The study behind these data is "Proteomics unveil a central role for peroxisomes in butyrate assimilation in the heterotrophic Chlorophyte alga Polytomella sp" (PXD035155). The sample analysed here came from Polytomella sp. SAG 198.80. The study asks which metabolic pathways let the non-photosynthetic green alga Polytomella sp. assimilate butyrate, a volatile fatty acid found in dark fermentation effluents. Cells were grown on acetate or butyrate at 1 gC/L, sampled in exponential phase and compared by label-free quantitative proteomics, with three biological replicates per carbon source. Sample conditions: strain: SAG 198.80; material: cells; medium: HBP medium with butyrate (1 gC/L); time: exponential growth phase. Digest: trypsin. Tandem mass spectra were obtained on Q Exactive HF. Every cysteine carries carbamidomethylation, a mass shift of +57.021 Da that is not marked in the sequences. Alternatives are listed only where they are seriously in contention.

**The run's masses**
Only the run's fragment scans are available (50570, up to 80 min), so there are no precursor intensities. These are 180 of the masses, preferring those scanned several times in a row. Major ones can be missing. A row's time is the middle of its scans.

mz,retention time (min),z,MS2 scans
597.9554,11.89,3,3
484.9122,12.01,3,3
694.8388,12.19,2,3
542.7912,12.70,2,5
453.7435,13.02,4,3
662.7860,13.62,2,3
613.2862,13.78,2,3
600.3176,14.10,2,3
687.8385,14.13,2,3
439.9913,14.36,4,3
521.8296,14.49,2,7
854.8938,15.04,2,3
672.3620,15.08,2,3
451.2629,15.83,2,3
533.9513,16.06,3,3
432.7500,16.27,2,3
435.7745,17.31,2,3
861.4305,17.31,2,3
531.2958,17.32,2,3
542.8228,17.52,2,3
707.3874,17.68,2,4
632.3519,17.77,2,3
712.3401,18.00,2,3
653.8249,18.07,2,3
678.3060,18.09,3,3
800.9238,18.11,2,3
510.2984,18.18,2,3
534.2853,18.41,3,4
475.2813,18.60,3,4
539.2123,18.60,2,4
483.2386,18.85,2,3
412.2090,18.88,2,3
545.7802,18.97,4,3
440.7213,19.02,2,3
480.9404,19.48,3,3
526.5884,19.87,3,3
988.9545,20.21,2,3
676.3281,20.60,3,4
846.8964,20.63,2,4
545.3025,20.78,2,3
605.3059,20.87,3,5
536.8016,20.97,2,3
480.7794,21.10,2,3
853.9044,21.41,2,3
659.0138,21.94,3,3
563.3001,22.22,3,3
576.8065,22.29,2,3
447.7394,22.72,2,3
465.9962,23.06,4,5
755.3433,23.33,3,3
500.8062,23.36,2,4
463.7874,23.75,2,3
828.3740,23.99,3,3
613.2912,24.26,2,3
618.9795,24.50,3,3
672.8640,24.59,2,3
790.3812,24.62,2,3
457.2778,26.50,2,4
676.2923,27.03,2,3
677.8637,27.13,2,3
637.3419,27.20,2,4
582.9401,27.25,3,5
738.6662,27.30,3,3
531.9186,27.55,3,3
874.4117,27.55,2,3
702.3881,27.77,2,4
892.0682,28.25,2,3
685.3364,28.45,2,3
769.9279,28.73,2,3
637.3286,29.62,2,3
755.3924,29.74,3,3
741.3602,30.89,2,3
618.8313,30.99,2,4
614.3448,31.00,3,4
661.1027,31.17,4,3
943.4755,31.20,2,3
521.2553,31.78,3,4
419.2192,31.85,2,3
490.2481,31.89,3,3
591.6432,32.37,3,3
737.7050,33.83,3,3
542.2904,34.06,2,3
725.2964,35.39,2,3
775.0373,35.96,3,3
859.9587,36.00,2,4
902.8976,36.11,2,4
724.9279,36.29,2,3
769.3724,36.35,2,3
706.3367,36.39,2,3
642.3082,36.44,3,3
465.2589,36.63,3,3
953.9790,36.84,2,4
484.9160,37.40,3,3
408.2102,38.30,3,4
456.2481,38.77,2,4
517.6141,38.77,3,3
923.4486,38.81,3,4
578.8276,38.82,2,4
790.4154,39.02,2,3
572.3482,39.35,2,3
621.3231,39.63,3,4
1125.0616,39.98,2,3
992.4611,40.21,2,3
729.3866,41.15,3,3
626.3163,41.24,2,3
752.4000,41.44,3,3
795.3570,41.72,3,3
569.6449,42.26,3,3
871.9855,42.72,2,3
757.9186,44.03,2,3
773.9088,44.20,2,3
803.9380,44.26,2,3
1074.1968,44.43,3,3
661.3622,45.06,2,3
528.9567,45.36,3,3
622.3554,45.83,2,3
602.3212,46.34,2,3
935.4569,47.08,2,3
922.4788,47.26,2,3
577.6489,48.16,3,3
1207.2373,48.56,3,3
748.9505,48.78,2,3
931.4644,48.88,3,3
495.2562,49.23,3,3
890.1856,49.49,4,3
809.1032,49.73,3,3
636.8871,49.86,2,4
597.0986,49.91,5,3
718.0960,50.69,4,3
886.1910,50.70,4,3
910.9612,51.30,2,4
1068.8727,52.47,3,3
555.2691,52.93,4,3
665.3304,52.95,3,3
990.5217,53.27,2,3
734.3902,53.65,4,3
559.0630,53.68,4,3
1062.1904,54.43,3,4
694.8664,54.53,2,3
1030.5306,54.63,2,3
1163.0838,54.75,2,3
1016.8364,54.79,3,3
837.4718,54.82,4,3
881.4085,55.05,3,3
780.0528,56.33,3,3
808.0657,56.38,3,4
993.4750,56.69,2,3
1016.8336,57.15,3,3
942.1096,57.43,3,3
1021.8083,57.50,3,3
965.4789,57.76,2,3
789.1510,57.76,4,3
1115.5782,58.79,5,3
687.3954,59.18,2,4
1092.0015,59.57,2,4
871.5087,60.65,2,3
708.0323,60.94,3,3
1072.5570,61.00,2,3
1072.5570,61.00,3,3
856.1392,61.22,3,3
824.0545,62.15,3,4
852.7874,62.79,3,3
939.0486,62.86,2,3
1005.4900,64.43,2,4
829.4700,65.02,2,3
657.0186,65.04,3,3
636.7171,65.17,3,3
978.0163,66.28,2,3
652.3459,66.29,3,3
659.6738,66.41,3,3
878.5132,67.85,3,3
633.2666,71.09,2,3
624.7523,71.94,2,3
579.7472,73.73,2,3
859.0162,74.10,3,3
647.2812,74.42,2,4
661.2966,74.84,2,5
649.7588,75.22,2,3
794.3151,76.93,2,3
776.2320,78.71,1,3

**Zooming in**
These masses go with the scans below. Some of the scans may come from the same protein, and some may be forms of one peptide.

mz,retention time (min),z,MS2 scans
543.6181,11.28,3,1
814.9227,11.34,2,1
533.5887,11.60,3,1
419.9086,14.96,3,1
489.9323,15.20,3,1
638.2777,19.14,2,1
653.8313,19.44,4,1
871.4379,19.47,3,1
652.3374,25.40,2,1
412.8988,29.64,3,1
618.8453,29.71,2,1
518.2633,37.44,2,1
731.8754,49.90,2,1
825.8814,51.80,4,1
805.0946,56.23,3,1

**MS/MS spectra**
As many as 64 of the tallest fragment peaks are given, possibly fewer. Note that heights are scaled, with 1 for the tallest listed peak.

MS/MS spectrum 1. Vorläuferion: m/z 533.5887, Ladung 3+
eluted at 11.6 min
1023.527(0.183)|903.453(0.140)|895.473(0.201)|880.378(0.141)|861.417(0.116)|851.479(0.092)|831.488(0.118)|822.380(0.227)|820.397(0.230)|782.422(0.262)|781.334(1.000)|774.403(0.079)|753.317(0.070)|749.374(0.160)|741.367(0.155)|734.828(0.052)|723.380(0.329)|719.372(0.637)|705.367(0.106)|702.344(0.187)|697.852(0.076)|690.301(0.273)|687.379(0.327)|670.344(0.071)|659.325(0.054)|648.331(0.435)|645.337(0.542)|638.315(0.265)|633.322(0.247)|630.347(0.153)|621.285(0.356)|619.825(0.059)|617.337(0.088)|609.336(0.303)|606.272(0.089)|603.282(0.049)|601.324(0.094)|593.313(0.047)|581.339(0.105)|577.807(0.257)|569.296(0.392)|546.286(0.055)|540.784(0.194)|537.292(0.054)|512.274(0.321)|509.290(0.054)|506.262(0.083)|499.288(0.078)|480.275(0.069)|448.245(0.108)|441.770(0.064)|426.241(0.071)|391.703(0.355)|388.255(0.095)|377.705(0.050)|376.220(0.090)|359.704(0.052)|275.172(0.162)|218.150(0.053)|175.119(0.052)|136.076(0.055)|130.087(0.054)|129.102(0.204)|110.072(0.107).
Call: KVDYDCVANSASAAK 0.99
Protein: NAD(P)-binding domain-containing protein (PPAR00522_LOCUS13218, A0A7S0YM91, Polytomella parva)
Identified fragments:
| m/z | ion |
|---|---|
| 218.15 | y2 |
| 376.22 | y4 |
| 648.33 | y7 |
| 719.37 | y8 |
| 506.26 | b4 |
| 621.29 | b5 |
| 880.38 | b7 |
| 129.10 | y1-18 |
| 130.09 | y1-17 |
| 702.34 | y8-17 |
| 603.28 | b5-18 |
| 136.08 | immonium Y |

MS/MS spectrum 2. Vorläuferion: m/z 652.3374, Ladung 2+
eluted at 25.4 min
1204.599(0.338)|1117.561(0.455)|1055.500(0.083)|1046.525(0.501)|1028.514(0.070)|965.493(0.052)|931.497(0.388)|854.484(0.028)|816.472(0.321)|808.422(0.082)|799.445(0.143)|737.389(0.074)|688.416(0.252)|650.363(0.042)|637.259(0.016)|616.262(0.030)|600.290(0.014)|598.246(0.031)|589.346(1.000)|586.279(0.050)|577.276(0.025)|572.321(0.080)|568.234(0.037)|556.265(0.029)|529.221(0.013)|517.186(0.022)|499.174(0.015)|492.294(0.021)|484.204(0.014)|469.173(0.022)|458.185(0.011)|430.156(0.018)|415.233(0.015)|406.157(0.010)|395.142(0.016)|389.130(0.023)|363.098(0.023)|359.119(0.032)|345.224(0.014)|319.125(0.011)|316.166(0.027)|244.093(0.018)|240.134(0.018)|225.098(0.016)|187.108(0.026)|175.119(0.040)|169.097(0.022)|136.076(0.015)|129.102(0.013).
Call: VSADDQVPFAVR 0.99
Protein: Hyaluronan/mRNA-binding protein domain-containing protein (PPAR00522_LOCUS22062, A0A7S0YTW5, Polytomella parva)
Identified fragments:
| m/z | ion |
|---|---|
| 175.12 | y1 |
| 345.22 | y3 |
| 492.29 | y4 |
| 589.35 | y5 |
| 688.42 | y6 |
| 816.47 | y7 |
| 931.50 | y8 |
| 1046.53 | y9 |
| 1117.56 | y10 |
| 1204.60 | y11 |
| 187.11 | b2 |
| 616.26 | b6 |
| 572.32 | y5-17 |
| 799.45 | y7-17 |
| 1028.51 | y9-18 |
| 169.10 | b2-18 |
| 240.13 | b3-18 |
| 598.25 | b6-18 |
| 244.09 | internal DQ |
| 316.17 | internal PFA |
| 359.12 | internal DDQ |
| 389.13 | internal SADD |
| 415.23 | internal VPFA |
| 430.16 | internal ADDQ |
| 458.19 | internal DDQV |

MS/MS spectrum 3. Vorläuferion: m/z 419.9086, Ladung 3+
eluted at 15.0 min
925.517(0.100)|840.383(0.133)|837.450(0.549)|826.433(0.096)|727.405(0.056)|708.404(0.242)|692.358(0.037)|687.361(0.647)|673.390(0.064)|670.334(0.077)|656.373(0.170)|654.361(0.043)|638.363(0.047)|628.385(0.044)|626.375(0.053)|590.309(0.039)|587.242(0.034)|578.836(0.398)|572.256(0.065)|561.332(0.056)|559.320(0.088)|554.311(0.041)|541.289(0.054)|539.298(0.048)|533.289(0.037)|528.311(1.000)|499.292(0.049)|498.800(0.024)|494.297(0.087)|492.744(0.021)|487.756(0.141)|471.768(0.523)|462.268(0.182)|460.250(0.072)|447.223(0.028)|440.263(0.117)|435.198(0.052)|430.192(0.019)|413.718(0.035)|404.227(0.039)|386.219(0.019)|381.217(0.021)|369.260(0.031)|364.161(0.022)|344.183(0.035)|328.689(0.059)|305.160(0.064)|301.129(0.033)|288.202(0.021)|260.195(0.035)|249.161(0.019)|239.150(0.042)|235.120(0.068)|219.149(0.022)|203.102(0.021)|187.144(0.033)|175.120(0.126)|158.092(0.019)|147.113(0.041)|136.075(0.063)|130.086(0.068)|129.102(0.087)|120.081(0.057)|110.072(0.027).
Call: TTIVRPGMLNR 0.99
Protein: NAD(P)-binding domain-containing protein (PPAR00522_LOCUS13218, A0A7S0YM91, Polytomella parva)
Identified fragments:
| m/z | ion |
|---|---|
| 175.12 | y1 |
| 533.29 | y4 |
| 590.31 | y5 |
| 687.36 | y6 |
| 344.18 | y6^2 |
| 471.77 | y8^2 |
| 528.31 | y9^2 |
| 578.84 | y10^2 |
| 203.10 | b2 |
| 158.09 | y1-17 |
| 670.33 | y6-17 |
| 826.43 | y7-17 |
| 413.72 | y7-17^2 |
| 925.52 | y8-17 |
| 708.40 | b7-17 |
| 369.26 | internal IVR |

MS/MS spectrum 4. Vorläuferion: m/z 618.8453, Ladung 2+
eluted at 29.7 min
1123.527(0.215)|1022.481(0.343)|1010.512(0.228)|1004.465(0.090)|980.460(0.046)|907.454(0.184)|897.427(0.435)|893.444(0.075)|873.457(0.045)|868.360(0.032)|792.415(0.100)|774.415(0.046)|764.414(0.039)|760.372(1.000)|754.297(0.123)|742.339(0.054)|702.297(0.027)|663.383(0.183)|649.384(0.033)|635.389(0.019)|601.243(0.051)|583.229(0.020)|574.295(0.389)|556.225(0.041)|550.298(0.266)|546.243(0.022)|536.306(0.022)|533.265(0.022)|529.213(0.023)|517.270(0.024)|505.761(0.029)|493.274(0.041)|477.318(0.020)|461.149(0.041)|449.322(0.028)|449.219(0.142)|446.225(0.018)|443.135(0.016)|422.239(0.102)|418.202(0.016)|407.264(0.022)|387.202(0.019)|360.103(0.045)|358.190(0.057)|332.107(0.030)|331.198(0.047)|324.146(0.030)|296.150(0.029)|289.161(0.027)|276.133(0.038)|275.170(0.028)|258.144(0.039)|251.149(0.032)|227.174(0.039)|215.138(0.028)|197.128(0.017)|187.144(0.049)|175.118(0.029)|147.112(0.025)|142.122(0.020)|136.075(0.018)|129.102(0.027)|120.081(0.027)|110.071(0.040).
Call: LLLHWGVEGGR 0.99
Protein: Alpha-glucan water dikinase-like N-terminal Ig-like domain-containing protein (PPAR00522_LOCUS11356, A0A7S0UXU7, Polytomella parva)
Identified fragments:
| m/z | ion |
|---|---|
| 175.12 | y1 |
| 289.16 | y3 |
| 418.20 | y4 |
| 517.27 | y5 |
| 574.30 | y6 |
| 760.37 | y7 |
| 897.43 | y8 |
| 449.22 | y8^2 |
| 1010.51 | y9 |
| 505.76 | y9^2 |
| 227.17 | b2 |
| 477.32 | b4 |
| 449.32 | a4 |
| 251.15 | internal LH |
| 296.15 | internal HW-28 |
| 324.15 | internal HW |
| 110.07 | immonium H |

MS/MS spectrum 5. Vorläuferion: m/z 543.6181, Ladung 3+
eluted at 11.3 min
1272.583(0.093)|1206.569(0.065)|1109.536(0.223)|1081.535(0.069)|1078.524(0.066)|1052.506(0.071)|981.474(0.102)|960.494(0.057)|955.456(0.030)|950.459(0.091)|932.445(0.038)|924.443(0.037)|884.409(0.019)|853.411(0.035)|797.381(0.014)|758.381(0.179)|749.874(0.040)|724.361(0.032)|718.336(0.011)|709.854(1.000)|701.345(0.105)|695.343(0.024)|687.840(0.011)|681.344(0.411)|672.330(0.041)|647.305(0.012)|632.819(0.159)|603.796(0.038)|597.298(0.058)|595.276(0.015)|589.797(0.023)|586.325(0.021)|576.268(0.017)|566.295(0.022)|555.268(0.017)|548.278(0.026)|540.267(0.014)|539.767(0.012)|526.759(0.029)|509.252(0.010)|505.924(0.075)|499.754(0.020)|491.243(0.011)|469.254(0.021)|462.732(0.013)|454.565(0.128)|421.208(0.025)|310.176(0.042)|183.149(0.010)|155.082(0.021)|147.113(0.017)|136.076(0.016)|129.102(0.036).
Call: LPGPASRPEGTQQYK 0.99
Protein: Alpha-glucan water dikinase-like N-terminal Ig-like domain-containing protein (PPAR00522_LOCUS11356, A0A7S0UXU7, Polytomella parva)
Identified fragments:
| m/z | ion |
|---|---|
| 147.11 | y1 |
| 310.18 | y2 |
| 566.30 | y4 |
| 724.36 | y6 |
| 853.41 | y7 |
| 950.46 | y8 |
| 597.30 | y10^2 |
| 632.82 | y11^2 |
| 681.34 | y12^2 |
| 454.57 | y12^3 |
| 709.85 | y13^2 |
| 758.38 | y14^2 |
| 505.92 | y14^3 |
| 129.10 | y1-18 |
| 421.21 | y3-17 |
| 932.45 | y8-18 |
| 701.35 | y13-17^2 |
| 749.87 | y14-17^2 |
| 183.15 | a2 |
| 155.08 | internal PG |
| 136.08 | immonium Y |

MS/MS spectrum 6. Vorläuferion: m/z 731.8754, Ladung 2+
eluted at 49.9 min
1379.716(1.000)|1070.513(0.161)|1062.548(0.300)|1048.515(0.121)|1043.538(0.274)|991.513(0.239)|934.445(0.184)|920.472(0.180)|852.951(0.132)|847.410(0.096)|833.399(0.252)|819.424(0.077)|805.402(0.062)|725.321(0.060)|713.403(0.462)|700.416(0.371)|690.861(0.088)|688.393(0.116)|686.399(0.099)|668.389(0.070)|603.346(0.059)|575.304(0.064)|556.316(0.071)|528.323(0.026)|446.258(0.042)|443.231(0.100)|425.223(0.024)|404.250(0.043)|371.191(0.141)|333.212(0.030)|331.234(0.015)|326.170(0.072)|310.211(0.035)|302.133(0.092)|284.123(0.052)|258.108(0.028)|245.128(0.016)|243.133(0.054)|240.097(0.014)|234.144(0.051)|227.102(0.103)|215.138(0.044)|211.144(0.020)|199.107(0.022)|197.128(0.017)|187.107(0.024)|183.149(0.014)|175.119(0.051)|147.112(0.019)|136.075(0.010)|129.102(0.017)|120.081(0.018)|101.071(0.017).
Call: VSDVAATMIEDALK 0.99
Protein: NAD(P)-binding domain-containing protein (PPAR00522_LOCUS13218, A0A7S0YM91, Polytomella parva)
Identified fragments:
| m/z | ion |
|---|---|
| 147.11 | y1 |
| 331.23 | y3 |
| 446.26 | y4 |
| 575.30 | y5 |
| 688.39 | y6 |
| 819.42 | y7 |
| 920.47 | y8 |
| 991.51 | y9 |
| 1062.55 | y10 |
| 187.11 | b2 |
| 302.13 | b3 |
| 129.10 | y1-18 |
| 284.12 | b3-18 |

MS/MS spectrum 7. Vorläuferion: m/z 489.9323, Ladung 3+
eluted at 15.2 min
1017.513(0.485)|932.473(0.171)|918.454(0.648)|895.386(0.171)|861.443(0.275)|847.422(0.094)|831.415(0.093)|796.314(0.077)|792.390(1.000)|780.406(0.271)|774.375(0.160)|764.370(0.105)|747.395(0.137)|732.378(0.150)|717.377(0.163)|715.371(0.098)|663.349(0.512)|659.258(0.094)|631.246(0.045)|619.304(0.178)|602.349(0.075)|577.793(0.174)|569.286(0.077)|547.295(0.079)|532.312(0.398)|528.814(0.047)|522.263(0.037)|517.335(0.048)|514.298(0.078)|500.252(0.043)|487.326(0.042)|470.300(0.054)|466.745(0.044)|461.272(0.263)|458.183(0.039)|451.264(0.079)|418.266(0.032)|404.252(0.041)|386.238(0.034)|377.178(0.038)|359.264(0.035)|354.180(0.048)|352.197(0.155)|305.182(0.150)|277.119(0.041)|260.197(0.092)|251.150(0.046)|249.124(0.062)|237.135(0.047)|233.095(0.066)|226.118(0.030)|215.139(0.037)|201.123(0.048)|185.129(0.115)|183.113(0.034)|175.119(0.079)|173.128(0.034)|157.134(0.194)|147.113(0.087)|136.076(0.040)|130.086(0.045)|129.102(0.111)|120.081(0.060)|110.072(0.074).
Call: VTLHVSNDDQVIK 0.99
Protein: Alpha-glucan water dikinase-like N-terminal Ig-like domain-containing protein (PPAR00522_LOCUS11356, A0A7S0UXU7, Polytomella parva)
Identified fragments:
| m/z | ion |
|---|---|
| 147.11 | y1 |
| 260.20 | y2 |
| 359.26 | y3 |
| 487.33 | y4 |
| 602.35 | y5 |
| 717.38 | y6 |
| 831.42 | y7 |
| 918.45 | y8 |
| 1017.51 | y9 |
| 577.79 | y10^2 |
| 201.12 | b2 |
| 451.26 | b4 |
| 129.10 | y1-18 |
| 130.09 | y1-17 |
| 470.30 | y4-17 |
| 500.25 | y9-18^2 |
| 569.29 | y10-17^2 |
| 183.11 | b2-18 |
| 173.13 | a2 |
| 352.20 | internal TLH |
| 110.07 | immonium H |
Likely interfering peptide: MEFEANKELSDR/3 at m/z 490.23, with y1 175.12, y3 377.18, y5 619.30, y6 747.40, y7 861.44, y8 932.47

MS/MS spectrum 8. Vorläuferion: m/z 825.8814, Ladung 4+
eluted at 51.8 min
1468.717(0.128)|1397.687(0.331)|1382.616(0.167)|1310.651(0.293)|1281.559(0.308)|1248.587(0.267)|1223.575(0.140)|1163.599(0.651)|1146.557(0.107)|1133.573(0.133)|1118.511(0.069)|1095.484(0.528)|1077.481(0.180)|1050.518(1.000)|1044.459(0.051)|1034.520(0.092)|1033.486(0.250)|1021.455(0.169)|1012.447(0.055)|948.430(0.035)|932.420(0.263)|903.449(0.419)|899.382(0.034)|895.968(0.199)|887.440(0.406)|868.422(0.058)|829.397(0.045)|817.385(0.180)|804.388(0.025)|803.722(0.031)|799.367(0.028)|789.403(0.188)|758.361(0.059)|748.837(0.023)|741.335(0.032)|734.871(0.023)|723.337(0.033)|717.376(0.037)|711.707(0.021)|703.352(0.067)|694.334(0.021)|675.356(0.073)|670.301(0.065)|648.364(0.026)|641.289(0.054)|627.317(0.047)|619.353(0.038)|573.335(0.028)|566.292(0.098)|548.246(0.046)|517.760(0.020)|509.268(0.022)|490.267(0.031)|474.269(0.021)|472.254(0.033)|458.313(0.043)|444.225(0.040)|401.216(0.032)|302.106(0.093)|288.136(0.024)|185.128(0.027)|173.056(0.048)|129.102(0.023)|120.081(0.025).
Call: GDEASDVLNFVLKDEATNTWYDNHGTNFK 0.90
Protein: Alpha-glucan water dikinase-like N-terminal Ig-like domain-containing protein (PPAR00522_LOCUS11356, A0A7S0UXU7, Polytomella parva)
Identified fragments:
| m/z | ion |
|---|---|
| 509.27 | y4 |
| 566.29 | y5 |
| 703.35 | y6 |
| 817.39 | y7 |
| 932.42 | y8 |
| 1095.48 | y9 |
| 548.25 | y9^2 |
| 1281.56 | y10 |
| 641.29 | y10^2 |
| 1382.62 | y11 |
| 748.84 | y12^2 |
| 799.37 | y13^2 |
| 899.38 | y15^2 |
| 1077.48 | y18^2 |
| 173.06 | b2 |
| 129.10 | y1-18 |
| 1012.45 | y17-17^2 |
| 1118.51 | y19-17^2 |
| 1248.59 | y21-18^2 |
| 474.27 | internal VLNF |
| 120.08 | immonium F |

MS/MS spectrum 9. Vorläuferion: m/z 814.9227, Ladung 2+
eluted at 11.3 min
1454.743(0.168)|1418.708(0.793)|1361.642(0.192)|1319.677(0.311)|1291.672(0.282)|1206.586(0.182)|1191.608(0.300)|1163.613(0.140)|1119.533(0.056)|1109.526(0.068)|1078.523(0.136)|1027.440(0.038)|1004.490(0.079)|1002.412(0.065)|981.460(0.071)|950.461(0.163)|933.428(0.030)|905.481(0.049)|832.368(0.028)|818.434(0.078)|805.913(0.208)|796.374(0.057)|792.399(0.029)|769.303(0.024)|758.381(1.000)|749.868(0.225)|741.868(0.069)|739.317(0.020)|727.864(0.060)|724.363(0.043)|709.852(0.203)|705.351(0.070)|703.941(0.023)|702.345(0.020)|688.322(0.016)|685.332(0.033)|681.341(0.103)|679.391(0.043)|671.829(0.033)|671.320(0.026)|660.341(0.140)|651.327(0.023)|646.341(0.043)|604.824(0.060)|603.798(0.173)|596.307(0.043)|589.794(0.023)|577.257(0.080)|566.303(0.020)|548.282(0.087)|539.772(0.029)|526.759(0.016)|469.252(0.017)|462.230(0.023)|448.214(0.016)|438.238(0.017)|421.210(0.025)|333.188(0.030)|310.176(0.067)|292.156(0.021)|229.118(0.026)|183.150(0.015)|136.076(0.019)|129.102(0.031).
Same neutral mass as scan 5, at another charge and at about the same time. Shared peaks include scan 5's y2, y4, y6, y8, y12^2, y13^2 and y14^2.
Call: LPGPASRPEGTQQYK 0.99
Protein: Alpha-glucan water dikinase-like N-terminal Ig-like domain-containing protein (PPAR00522_LOCUS11356, A0A7S0UXU7, Polytomella parva)
Identified fragments:
| m/z | ion |
|---|---|
| 310.18 | y2 |
| 438.24 | y3 |
| 566.30 | y4 |
| 724.36 | y6 |
| 950.46 | y8 |
| 681.34 | y12^2 |
| 1418.71 | y13 |
| 709.85 | y13^2 |
| 758.38 | y14^2 |
| 679.39 | b7 |
| 905.48 | b9 |
| 1191.61 | b12 |
| 596.31 | b12^2 |
| 1319.68 | b13 |
| 660.34 | b13^2 |
| 741.87 | b14^2 |
| 129.10 | y1-18 |
| 421.21 | y3-17 |
| 548.28 | y4-18 |
| 933.43 | y8-17 |
| 749.87 | y14-17^2 |
| 651.33 | b13-18^2 |
| 183.15 | a2 |
| 1163.61 | a12 |
| 1291.67 | a13 |
| 805.91 | prec-18^2 |
| 136.08 | immonium Y |

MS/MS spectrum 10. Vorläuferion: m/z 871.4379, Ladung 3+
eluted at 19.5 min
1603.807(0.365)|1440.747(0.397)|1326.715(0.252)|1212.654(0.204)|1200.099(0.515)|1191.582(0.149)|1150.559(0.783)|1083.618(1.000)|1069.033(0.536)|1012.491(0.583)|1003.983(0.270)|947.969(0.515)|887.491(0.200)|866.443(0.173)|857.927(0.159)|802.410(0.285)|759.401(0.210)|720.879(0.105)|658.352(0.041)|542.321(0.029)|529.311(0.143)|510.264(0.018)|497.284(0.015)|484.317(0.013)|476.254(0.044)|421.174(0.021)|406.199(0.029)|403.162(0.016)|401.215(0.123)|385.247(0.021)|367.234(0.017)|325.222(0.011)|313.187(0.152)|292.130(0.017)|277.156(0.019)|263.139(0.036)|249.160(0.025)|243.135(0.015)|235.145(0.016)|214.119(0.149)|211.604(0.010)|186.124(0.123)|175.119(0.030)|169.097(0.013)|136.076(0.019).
Call: NVVYIEYQYNNEPVKTEKPER 0.99
Protein: Hyaluronan/mRNA-binding protein domain-containing protein (PPAR00522_LOCUS22062, A0A7S0YTW5, Polytomella parva)
Identified fragments:
| m/z | ion |
|---|---|
| 175.12 | y1 |
| 401.22 | y3 |
| 529.31 | y4 |
| 658.35 | y5 |
| 759.40 | y6 |
| 887.49 | y7 |
| 1083.62 | y9 |
| 1212.65 | y10 |
| 1326.72 | y11 |
| 1440.75 | y12 |
| 720.88 | y12^2 |
| 1603.81 | y13 |
| 802.41 | y13^2 |
| 866.44 | y14^2 |
| 947.97 | y15^2 |
| 1012.49 | y16^2 |
| 1069.03 | y17^2 |
| 1150.56 | y18^2 |
| 1200.10 | y19^2 |
| 214.12 | b2 |
| 313.19 | b3 |
| 476.25 | b4 |
| 857.93 | y14-17^2 |
| 1003.98 | y16-17^2 |
| 1191.58 | y19-17^2 |
| 186.12 | a2 |
| 235.15 | internal VY-28 |
| 243.14 | internal IE |
| 249.16 | internal YI-28 |
| 263.14 | internal VY |
| 277.16 | internal YI |
| 292.13 | internal YQ |
| 325.22 | internal PVK |
| 403.16 | internal EYQ-18 |
| 406.20 | internal YIE |
| 421.17 | internal EYQ |
| 136.08 | immonium Y |

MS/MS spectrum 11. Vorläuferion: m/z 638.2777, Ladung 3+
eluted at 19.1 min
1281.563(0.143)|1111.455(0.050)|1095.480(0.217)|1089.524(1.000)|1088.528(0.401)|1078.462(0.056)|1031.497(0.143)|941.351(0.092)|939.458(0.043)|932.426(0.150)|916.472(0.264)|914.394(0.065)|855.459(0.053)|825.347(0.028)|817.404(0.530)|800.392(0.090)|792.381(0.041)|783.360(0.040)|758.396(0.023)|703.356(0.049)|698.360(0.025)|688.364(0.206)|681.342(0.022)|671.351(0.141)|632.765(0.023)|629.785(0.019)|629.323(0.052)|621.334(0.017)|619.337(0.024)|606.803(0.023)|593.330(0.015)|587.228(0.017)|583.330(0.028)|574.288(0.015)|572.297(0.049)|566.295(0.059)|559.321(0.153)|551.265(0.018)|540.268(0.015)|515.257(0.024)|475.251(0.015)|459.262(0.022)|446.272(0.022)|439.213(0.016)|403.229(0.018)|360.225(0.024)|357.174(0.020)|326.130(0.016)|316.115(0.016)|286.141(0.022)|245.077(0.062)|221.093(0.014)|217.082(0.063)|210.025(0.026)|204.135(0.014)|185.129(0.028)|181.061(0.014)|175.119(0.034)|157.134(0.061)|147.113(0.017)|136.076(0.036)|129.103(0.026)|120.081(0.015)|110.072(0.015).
Against scan 8, the neutral mass is about 1387.69 Da lighter. Recurring here: scan 8's y5, y6, y7, y8, y9 and y10.
Call: DEATNTWYDNHGTNFK 0.99
Protein: Alpha-glucan water dikinase-like N-terminal Ig-like domain-containing protein (PPAR00522_LOCUS11356, A0A7S0UXU7, Polytomella parva)
Identified fragments:
| m/z | ion |
|---|---|
| 147.11 | y1 |
| 566.30 | y5 |
| 703.36 | y6 |
| 817.40 | y7 |
| 932.43 | y8 |
| 1095.48 | y9 |
| 1281.56 | y10 |
| 245.08 | b2 |
| 316.12 | b3 |
| 129.10 | y1-18 |
| 1078.46 | y9-17 |
| 632.77 | y10-17^2 |
| 217.08 | a2 |
| 110.07 | immonium H |
| 120.08 | immonium F |
| 136.08 | immonium Y |
Likely interfering peptide: ALGDVEEGVVER/2 at m/z 636.83, with y1 175.12, b2 185.13, b4 357.17, y3 403.23, y5 559.32, y6 688.36, y8 916.47, y9 1031.50, y10 1088.53

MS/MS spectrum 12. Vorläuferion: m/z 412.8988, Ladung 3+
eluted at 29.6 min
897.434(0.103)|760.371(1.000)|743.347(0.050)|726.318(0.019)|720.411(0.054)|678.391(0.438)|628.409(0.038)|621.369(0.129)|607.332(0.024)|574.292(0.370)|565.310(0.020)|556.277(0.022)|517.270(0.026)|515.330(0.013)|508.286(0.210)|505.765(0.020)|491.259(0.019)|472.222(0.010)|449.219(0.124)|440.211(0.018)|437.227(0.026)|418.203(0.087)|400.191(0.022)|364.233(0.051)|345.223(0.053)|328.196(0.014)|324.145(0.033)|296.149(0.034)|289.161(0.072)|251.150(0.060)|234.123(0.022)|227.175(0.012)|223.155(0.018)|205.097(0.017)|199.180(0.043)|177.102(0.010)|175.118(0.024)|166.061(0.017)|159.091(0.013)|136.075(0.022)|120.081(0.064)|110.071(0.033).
Same neutral mass as scan 4, in a different charge state and at about the same time. The peaks in common include scan 4's y3, y4, y5, y6, y7, y8, y8^2 and y9^2.
Call: LLLHWGVEGGR 0.99
Protein: Alpha-glucan water dikinase-like N-terminal Ig-like domain-containing protein (PPAR00522_LOCUS11356, A0A7S0UXU7, Polytomella parva)
Identified fragments:
| m/z | ion |
|---|---|
| 175.12 | y1 |
| 289.16 | y3 |
| 418.20 | y4 |
| 517.27 | y5 |
| 574.29 | y6 |
| 760.37 | y7 |
| 897.43 | y8 |
| 449.22 | y8^2 |
| 505.77 | y9^2 |
| 227.18 | b2 |
| 720.41 | b6 |
| 400.19 | y4-18 |
| 556.28 | y6-18 |
| 743.35 | y7-17 |
| 440.21 | y8-18^2 |
| 199.18 | a2 |
| 223.16 | internal LH-28 |
| 251.15 | internal LH |
| 296.15 | internal HW-28 |
| 324.15 | internal HW |
| 364.23 | internal LLH |
| 437.23 | internal LHW |
| 110.07 | immonium H |
| 159.09 | immonium W |

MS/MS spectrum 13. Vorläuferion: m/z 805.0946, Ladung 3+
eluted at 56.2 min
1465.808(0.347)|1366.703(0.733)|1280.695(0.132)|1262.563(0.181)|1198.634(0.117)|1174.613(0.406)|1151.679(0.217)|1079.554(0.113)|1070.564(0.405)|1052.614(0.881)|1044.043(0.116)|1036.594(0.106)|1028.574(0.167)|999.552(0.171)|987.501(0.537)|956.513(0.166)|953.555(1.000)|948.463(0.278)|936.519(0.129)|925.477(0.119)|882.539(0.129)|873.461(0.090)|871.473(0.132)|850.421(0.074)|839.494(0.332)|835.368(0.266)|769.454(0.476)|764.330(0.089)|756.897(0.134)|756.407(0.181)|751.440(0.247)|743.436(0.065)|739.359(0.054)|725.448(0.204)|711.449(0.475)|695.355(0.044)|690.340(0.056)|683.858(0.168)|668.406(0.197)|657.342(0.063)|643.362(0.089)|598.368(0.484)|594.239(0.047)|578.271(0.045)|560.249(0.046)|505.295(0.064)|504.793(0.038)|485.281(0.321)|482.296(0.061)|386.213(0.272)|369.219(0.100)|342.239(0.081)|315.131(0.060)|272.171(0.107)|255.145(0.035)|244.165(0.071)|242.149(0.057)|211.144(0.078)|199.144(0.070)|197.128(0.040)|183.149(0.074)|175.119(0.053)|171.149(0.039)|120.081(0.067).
Call: AAVFGCTGAIGQEVVNQLLVNPR 0.99
Protein: NAD(P)-binding domain-containing protein (PPAR00522_LOCUS13218, A0A7S0YM91, Polytomella parva)
Identified fragments:
| m/z | ion |
|---|---|
| 175.12 | y1 |
| 272.17 | y2 |
| 386.21 | y3 |
| 485.28 | y4 |
| 598.37 | y5 |
| 711.45 | y6 |
| 839.49 | y7 |
| 953.56 | y8 |
| 1052.61 | y9 |
| 1151.68 | y10 |
| 1465.81 | y13 |
| 242.15 | b3 |
| 764.33 | b8 |
| 835.37 | b9 |
| 948.46 | b10 |
| 1262.56 | b13 |
| 255.15 | y2-17 |
| 936.52 | y8-17 |
| 171.15 | internal VV-28 |
| 199.14 | internal VV |
| 315.13 | internal GQE |
| 120.08 | immonium F |

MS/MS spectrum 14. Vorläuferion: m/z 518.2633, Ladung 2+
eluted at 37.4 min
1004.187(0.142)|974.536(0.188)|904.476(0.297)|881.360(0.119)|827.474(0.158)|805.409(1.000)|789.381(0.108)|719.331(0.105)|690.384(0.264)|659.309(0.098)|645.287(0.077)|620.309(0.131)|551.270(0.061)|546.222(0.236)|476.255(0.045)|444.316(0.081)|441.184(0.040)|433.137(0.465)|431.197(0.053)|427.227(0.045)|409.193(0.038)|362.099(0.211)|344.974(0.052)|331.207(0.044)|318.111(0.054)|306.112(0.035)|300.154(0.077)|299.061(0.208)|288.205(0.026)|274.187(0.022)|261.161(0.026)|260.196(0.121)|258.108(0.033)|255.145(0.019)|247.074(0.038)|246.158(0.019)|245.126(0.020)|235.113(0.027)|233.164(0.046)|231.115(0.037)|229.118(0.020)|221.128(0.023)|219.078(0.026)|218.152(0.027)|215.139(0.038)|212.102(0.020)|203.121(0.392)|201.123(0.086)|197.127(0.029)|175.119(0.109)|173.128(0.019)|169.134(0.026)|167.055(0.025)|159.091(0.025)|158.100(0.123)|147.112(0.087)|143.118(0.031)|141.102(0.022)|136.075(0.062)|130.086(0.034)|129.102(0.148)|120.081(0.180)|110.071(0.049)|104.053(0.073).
Call: MVDMDALLK 0.99
Protein: NAD(P)-binding domain-containing protein (PPAR00522_LOCUS13218, A0A7S0YM91, Polytomella parva)
Identified fragments:
| m/z | ion |
|---|---|
| 147.11 | y1 |
| 260.20 | y2 |
| 444.32 | y4 |
| 690.38 | y6 |
| 805.41 | y7 |
| 904.48 | y8 |
| 231.12 | b2 |
| 129.10 | y1-18 |
| 130.09 | y1-17 |
| 203.12 | a2 |
| 300.15 | internal DAL |
| 318.11 | internal MDA |
| 362.10 | internal DMD |
| 431.20 | internal MDAL |
| 433.14 | internal DMDA |
| 104.05 | immonium M |

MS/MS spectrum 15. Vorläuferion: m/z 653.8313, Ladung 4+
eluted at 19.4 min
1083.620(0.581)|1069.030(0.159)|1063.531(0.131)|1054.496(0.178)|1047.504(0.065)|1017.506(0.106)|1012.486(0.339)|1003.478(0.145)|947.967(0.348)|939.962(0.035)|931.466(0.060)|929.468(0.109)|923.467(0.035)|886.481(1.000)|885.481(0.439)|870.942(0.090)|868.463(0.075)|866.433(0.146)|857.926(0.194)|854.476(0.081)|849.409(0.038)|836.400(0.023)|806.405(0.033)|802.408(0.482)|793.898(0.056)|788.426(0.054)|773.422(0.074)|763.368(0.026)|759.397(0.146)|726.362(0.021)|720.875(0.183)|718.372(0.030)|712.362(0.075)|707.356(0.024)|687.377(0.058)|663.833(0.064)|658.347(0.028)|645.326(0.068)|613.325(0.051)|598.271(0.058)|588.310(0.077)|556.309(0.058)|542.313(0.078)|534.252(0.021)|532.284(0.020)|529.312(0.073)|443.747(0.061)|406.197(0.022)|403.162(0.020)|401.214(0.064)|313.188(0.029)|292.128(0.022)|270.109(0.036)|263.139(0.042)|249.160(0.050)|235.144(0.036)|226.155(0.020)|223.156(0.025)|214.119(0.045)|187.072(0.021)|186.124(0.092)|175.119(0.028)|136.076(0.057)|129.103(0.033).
The same neutral mass as scan 10, in a different charge state and at about the same time. Shared peaks include that scan's y6, y9, y12^2, y13^2, y14^2, y15^2, y16^2 and y17^2.
Call: NVVYIEYQYNNEPVKTEKPER 0.99
Protein: Hyaluronan/mRNA-binding protein domain-containing protein (PPAR00522_LOCUS22062, A0A7S0YTW5, Polytomella parva)
Identified fragments:
| m/z | ion |
|---|---|
| 175.12 | y1 |
| 401.21 | y3 |
| 529.31 | y4 |
| 658.35 | y5 |
| 759.40 | y6 |
| 1083.62 | y9 |
| 542.31 | y9^2 |
| 720.88 | y12^2 |
| 802.41 | y13^2 |
| 866.43 | y14^2 |
| 947.97 | y15^2 |
| 1012.49 | y16^2 |
| 1069.03 | y17^2 |
| 214.12 | b2 |
| 313.19 | b3 |
| 718.37 | b6 |
| 712.36 | y12-17^2 |
| 793.90 | y13-17^2 |
| 857.93 | y14-17^2 |
| 1003.48 | y16-18^2 |
| 186.12 | a2 |
| 226.16 | internal KP |
| 235.14 | internal VY-28 |
| 263.14 | internal VY |
| 292.13 | internal YQ |
| 406.20 | internal YIE |
| 534.25 | internal IEYQ |
| 136.08 | immonium Y |

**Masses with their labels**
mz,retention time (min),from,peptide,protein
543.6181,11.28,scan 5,LPGPASRPEGTQQYK,Alpha-glucan water dikinase-like N-terminal Ig-like domain-containing protein (A0A7S0UXU7)
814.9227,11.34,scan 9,LPGPASRPEGTQQYK,Alpha-glucan water dikinase-like N-terminal Ig-like domain-containing protein (A0A7S0UXU7)
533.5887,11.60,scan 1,KVDYDCVANSASAAK,NAD(P)-binding domain-containing protein (A0A7S0YM91)
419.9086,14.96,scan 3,TTIVRPGMLNR,NAD(P)-binding domain-containing protein (A0A7S0YM91)
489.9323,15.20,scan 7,VTLHVSNDDQVIK,Alpha-glucan water dikinase-like N-terminal Ig-like domain-containing protein (A0A7S0UXU7)
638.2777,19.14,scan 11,DEATNTWYDNHGTNFK,Alpha-glucan water dikinase-like N-terminal Ig-like domain-containing protein (A0A7S0UXU7)
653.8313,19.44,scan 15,NVVYIEYQYNNEPVKTEKPER,Hyaluronan/mRNA-binding protein domain-containing protein (A0A7S0YTW5)
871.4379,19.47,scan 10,NVVYIEYQYNNEPVKTEKPER,Hyaluronan/mRNA-binding protein domain-containing protein (A0A7S0YTW5)
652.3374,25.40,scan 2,VSADDQVPFAVR,Hyaluronan/mRNA-binding protein domain-containing protein (A0A7S0YTW5)
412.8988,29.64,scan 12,LLLHWGVEGGR,Alpha-glucan water dikinase-like N-terminal Ig-like domain-containing protein (A0A7S0UXU7)
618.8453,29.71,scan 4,LLLHWGVEGGR,Alpha-glucan water dikinase-like N-terminal Ig-like domain-containing protein (A0A7S0UXU7)
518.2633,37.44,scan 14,MVDMDALLK,NAD(P)-binding domain-containing protein (A0A7S0YM91)
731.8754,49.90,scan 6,VSDVAATMIEDALK,NAD(P)-binding domain-containing protein (A0A7S0YM91)
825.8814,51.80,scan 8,GDEASDVLNFVLKDEATNTWYDNHGTNFK,Alpha-glucan water dikinase-like N-terminal Ig-like domain-containing protein (A0A7S0UXU7)
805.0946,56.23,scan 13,AAVFGCTGAIGQEVVNQLLVNPR,NAD(P)-binding domain-containing protein (A0A7S0YM91)

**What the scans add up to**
- Scans 1, 3, 6, 13 and 14: 5 peptides of NAD(P)-binding domain-containing protein (PPAR00522_LOCUS13218, A0A7S0YM91, Polytomella parva). These scans cover residues 3-25, 93-107, 158-168, 191-204 and 215-223 of its 229 residues.
- Scans 2, 10 and 15: 2 peptides of Hyaluronan/mRNA-binding protein domain-containing protein (PPAR00522_LOCUS22062, A0A7S0YTW5, Polytomella parva). These scans cover residues 71-82 and 100-120 of its 151 residues.
- Scans 4, 5, 7, 8, 9, 11 and 12: 5 peptides of Alpha-glucan water dikinase-like N-terminal Ig-like domain-containing protein (PPAR00522_LOCUS11356, A0A7S0UXU7, Polytomella parva). These scans cover residues 100-112, 122-132, 140-154 and 179-207 of its 326 residues.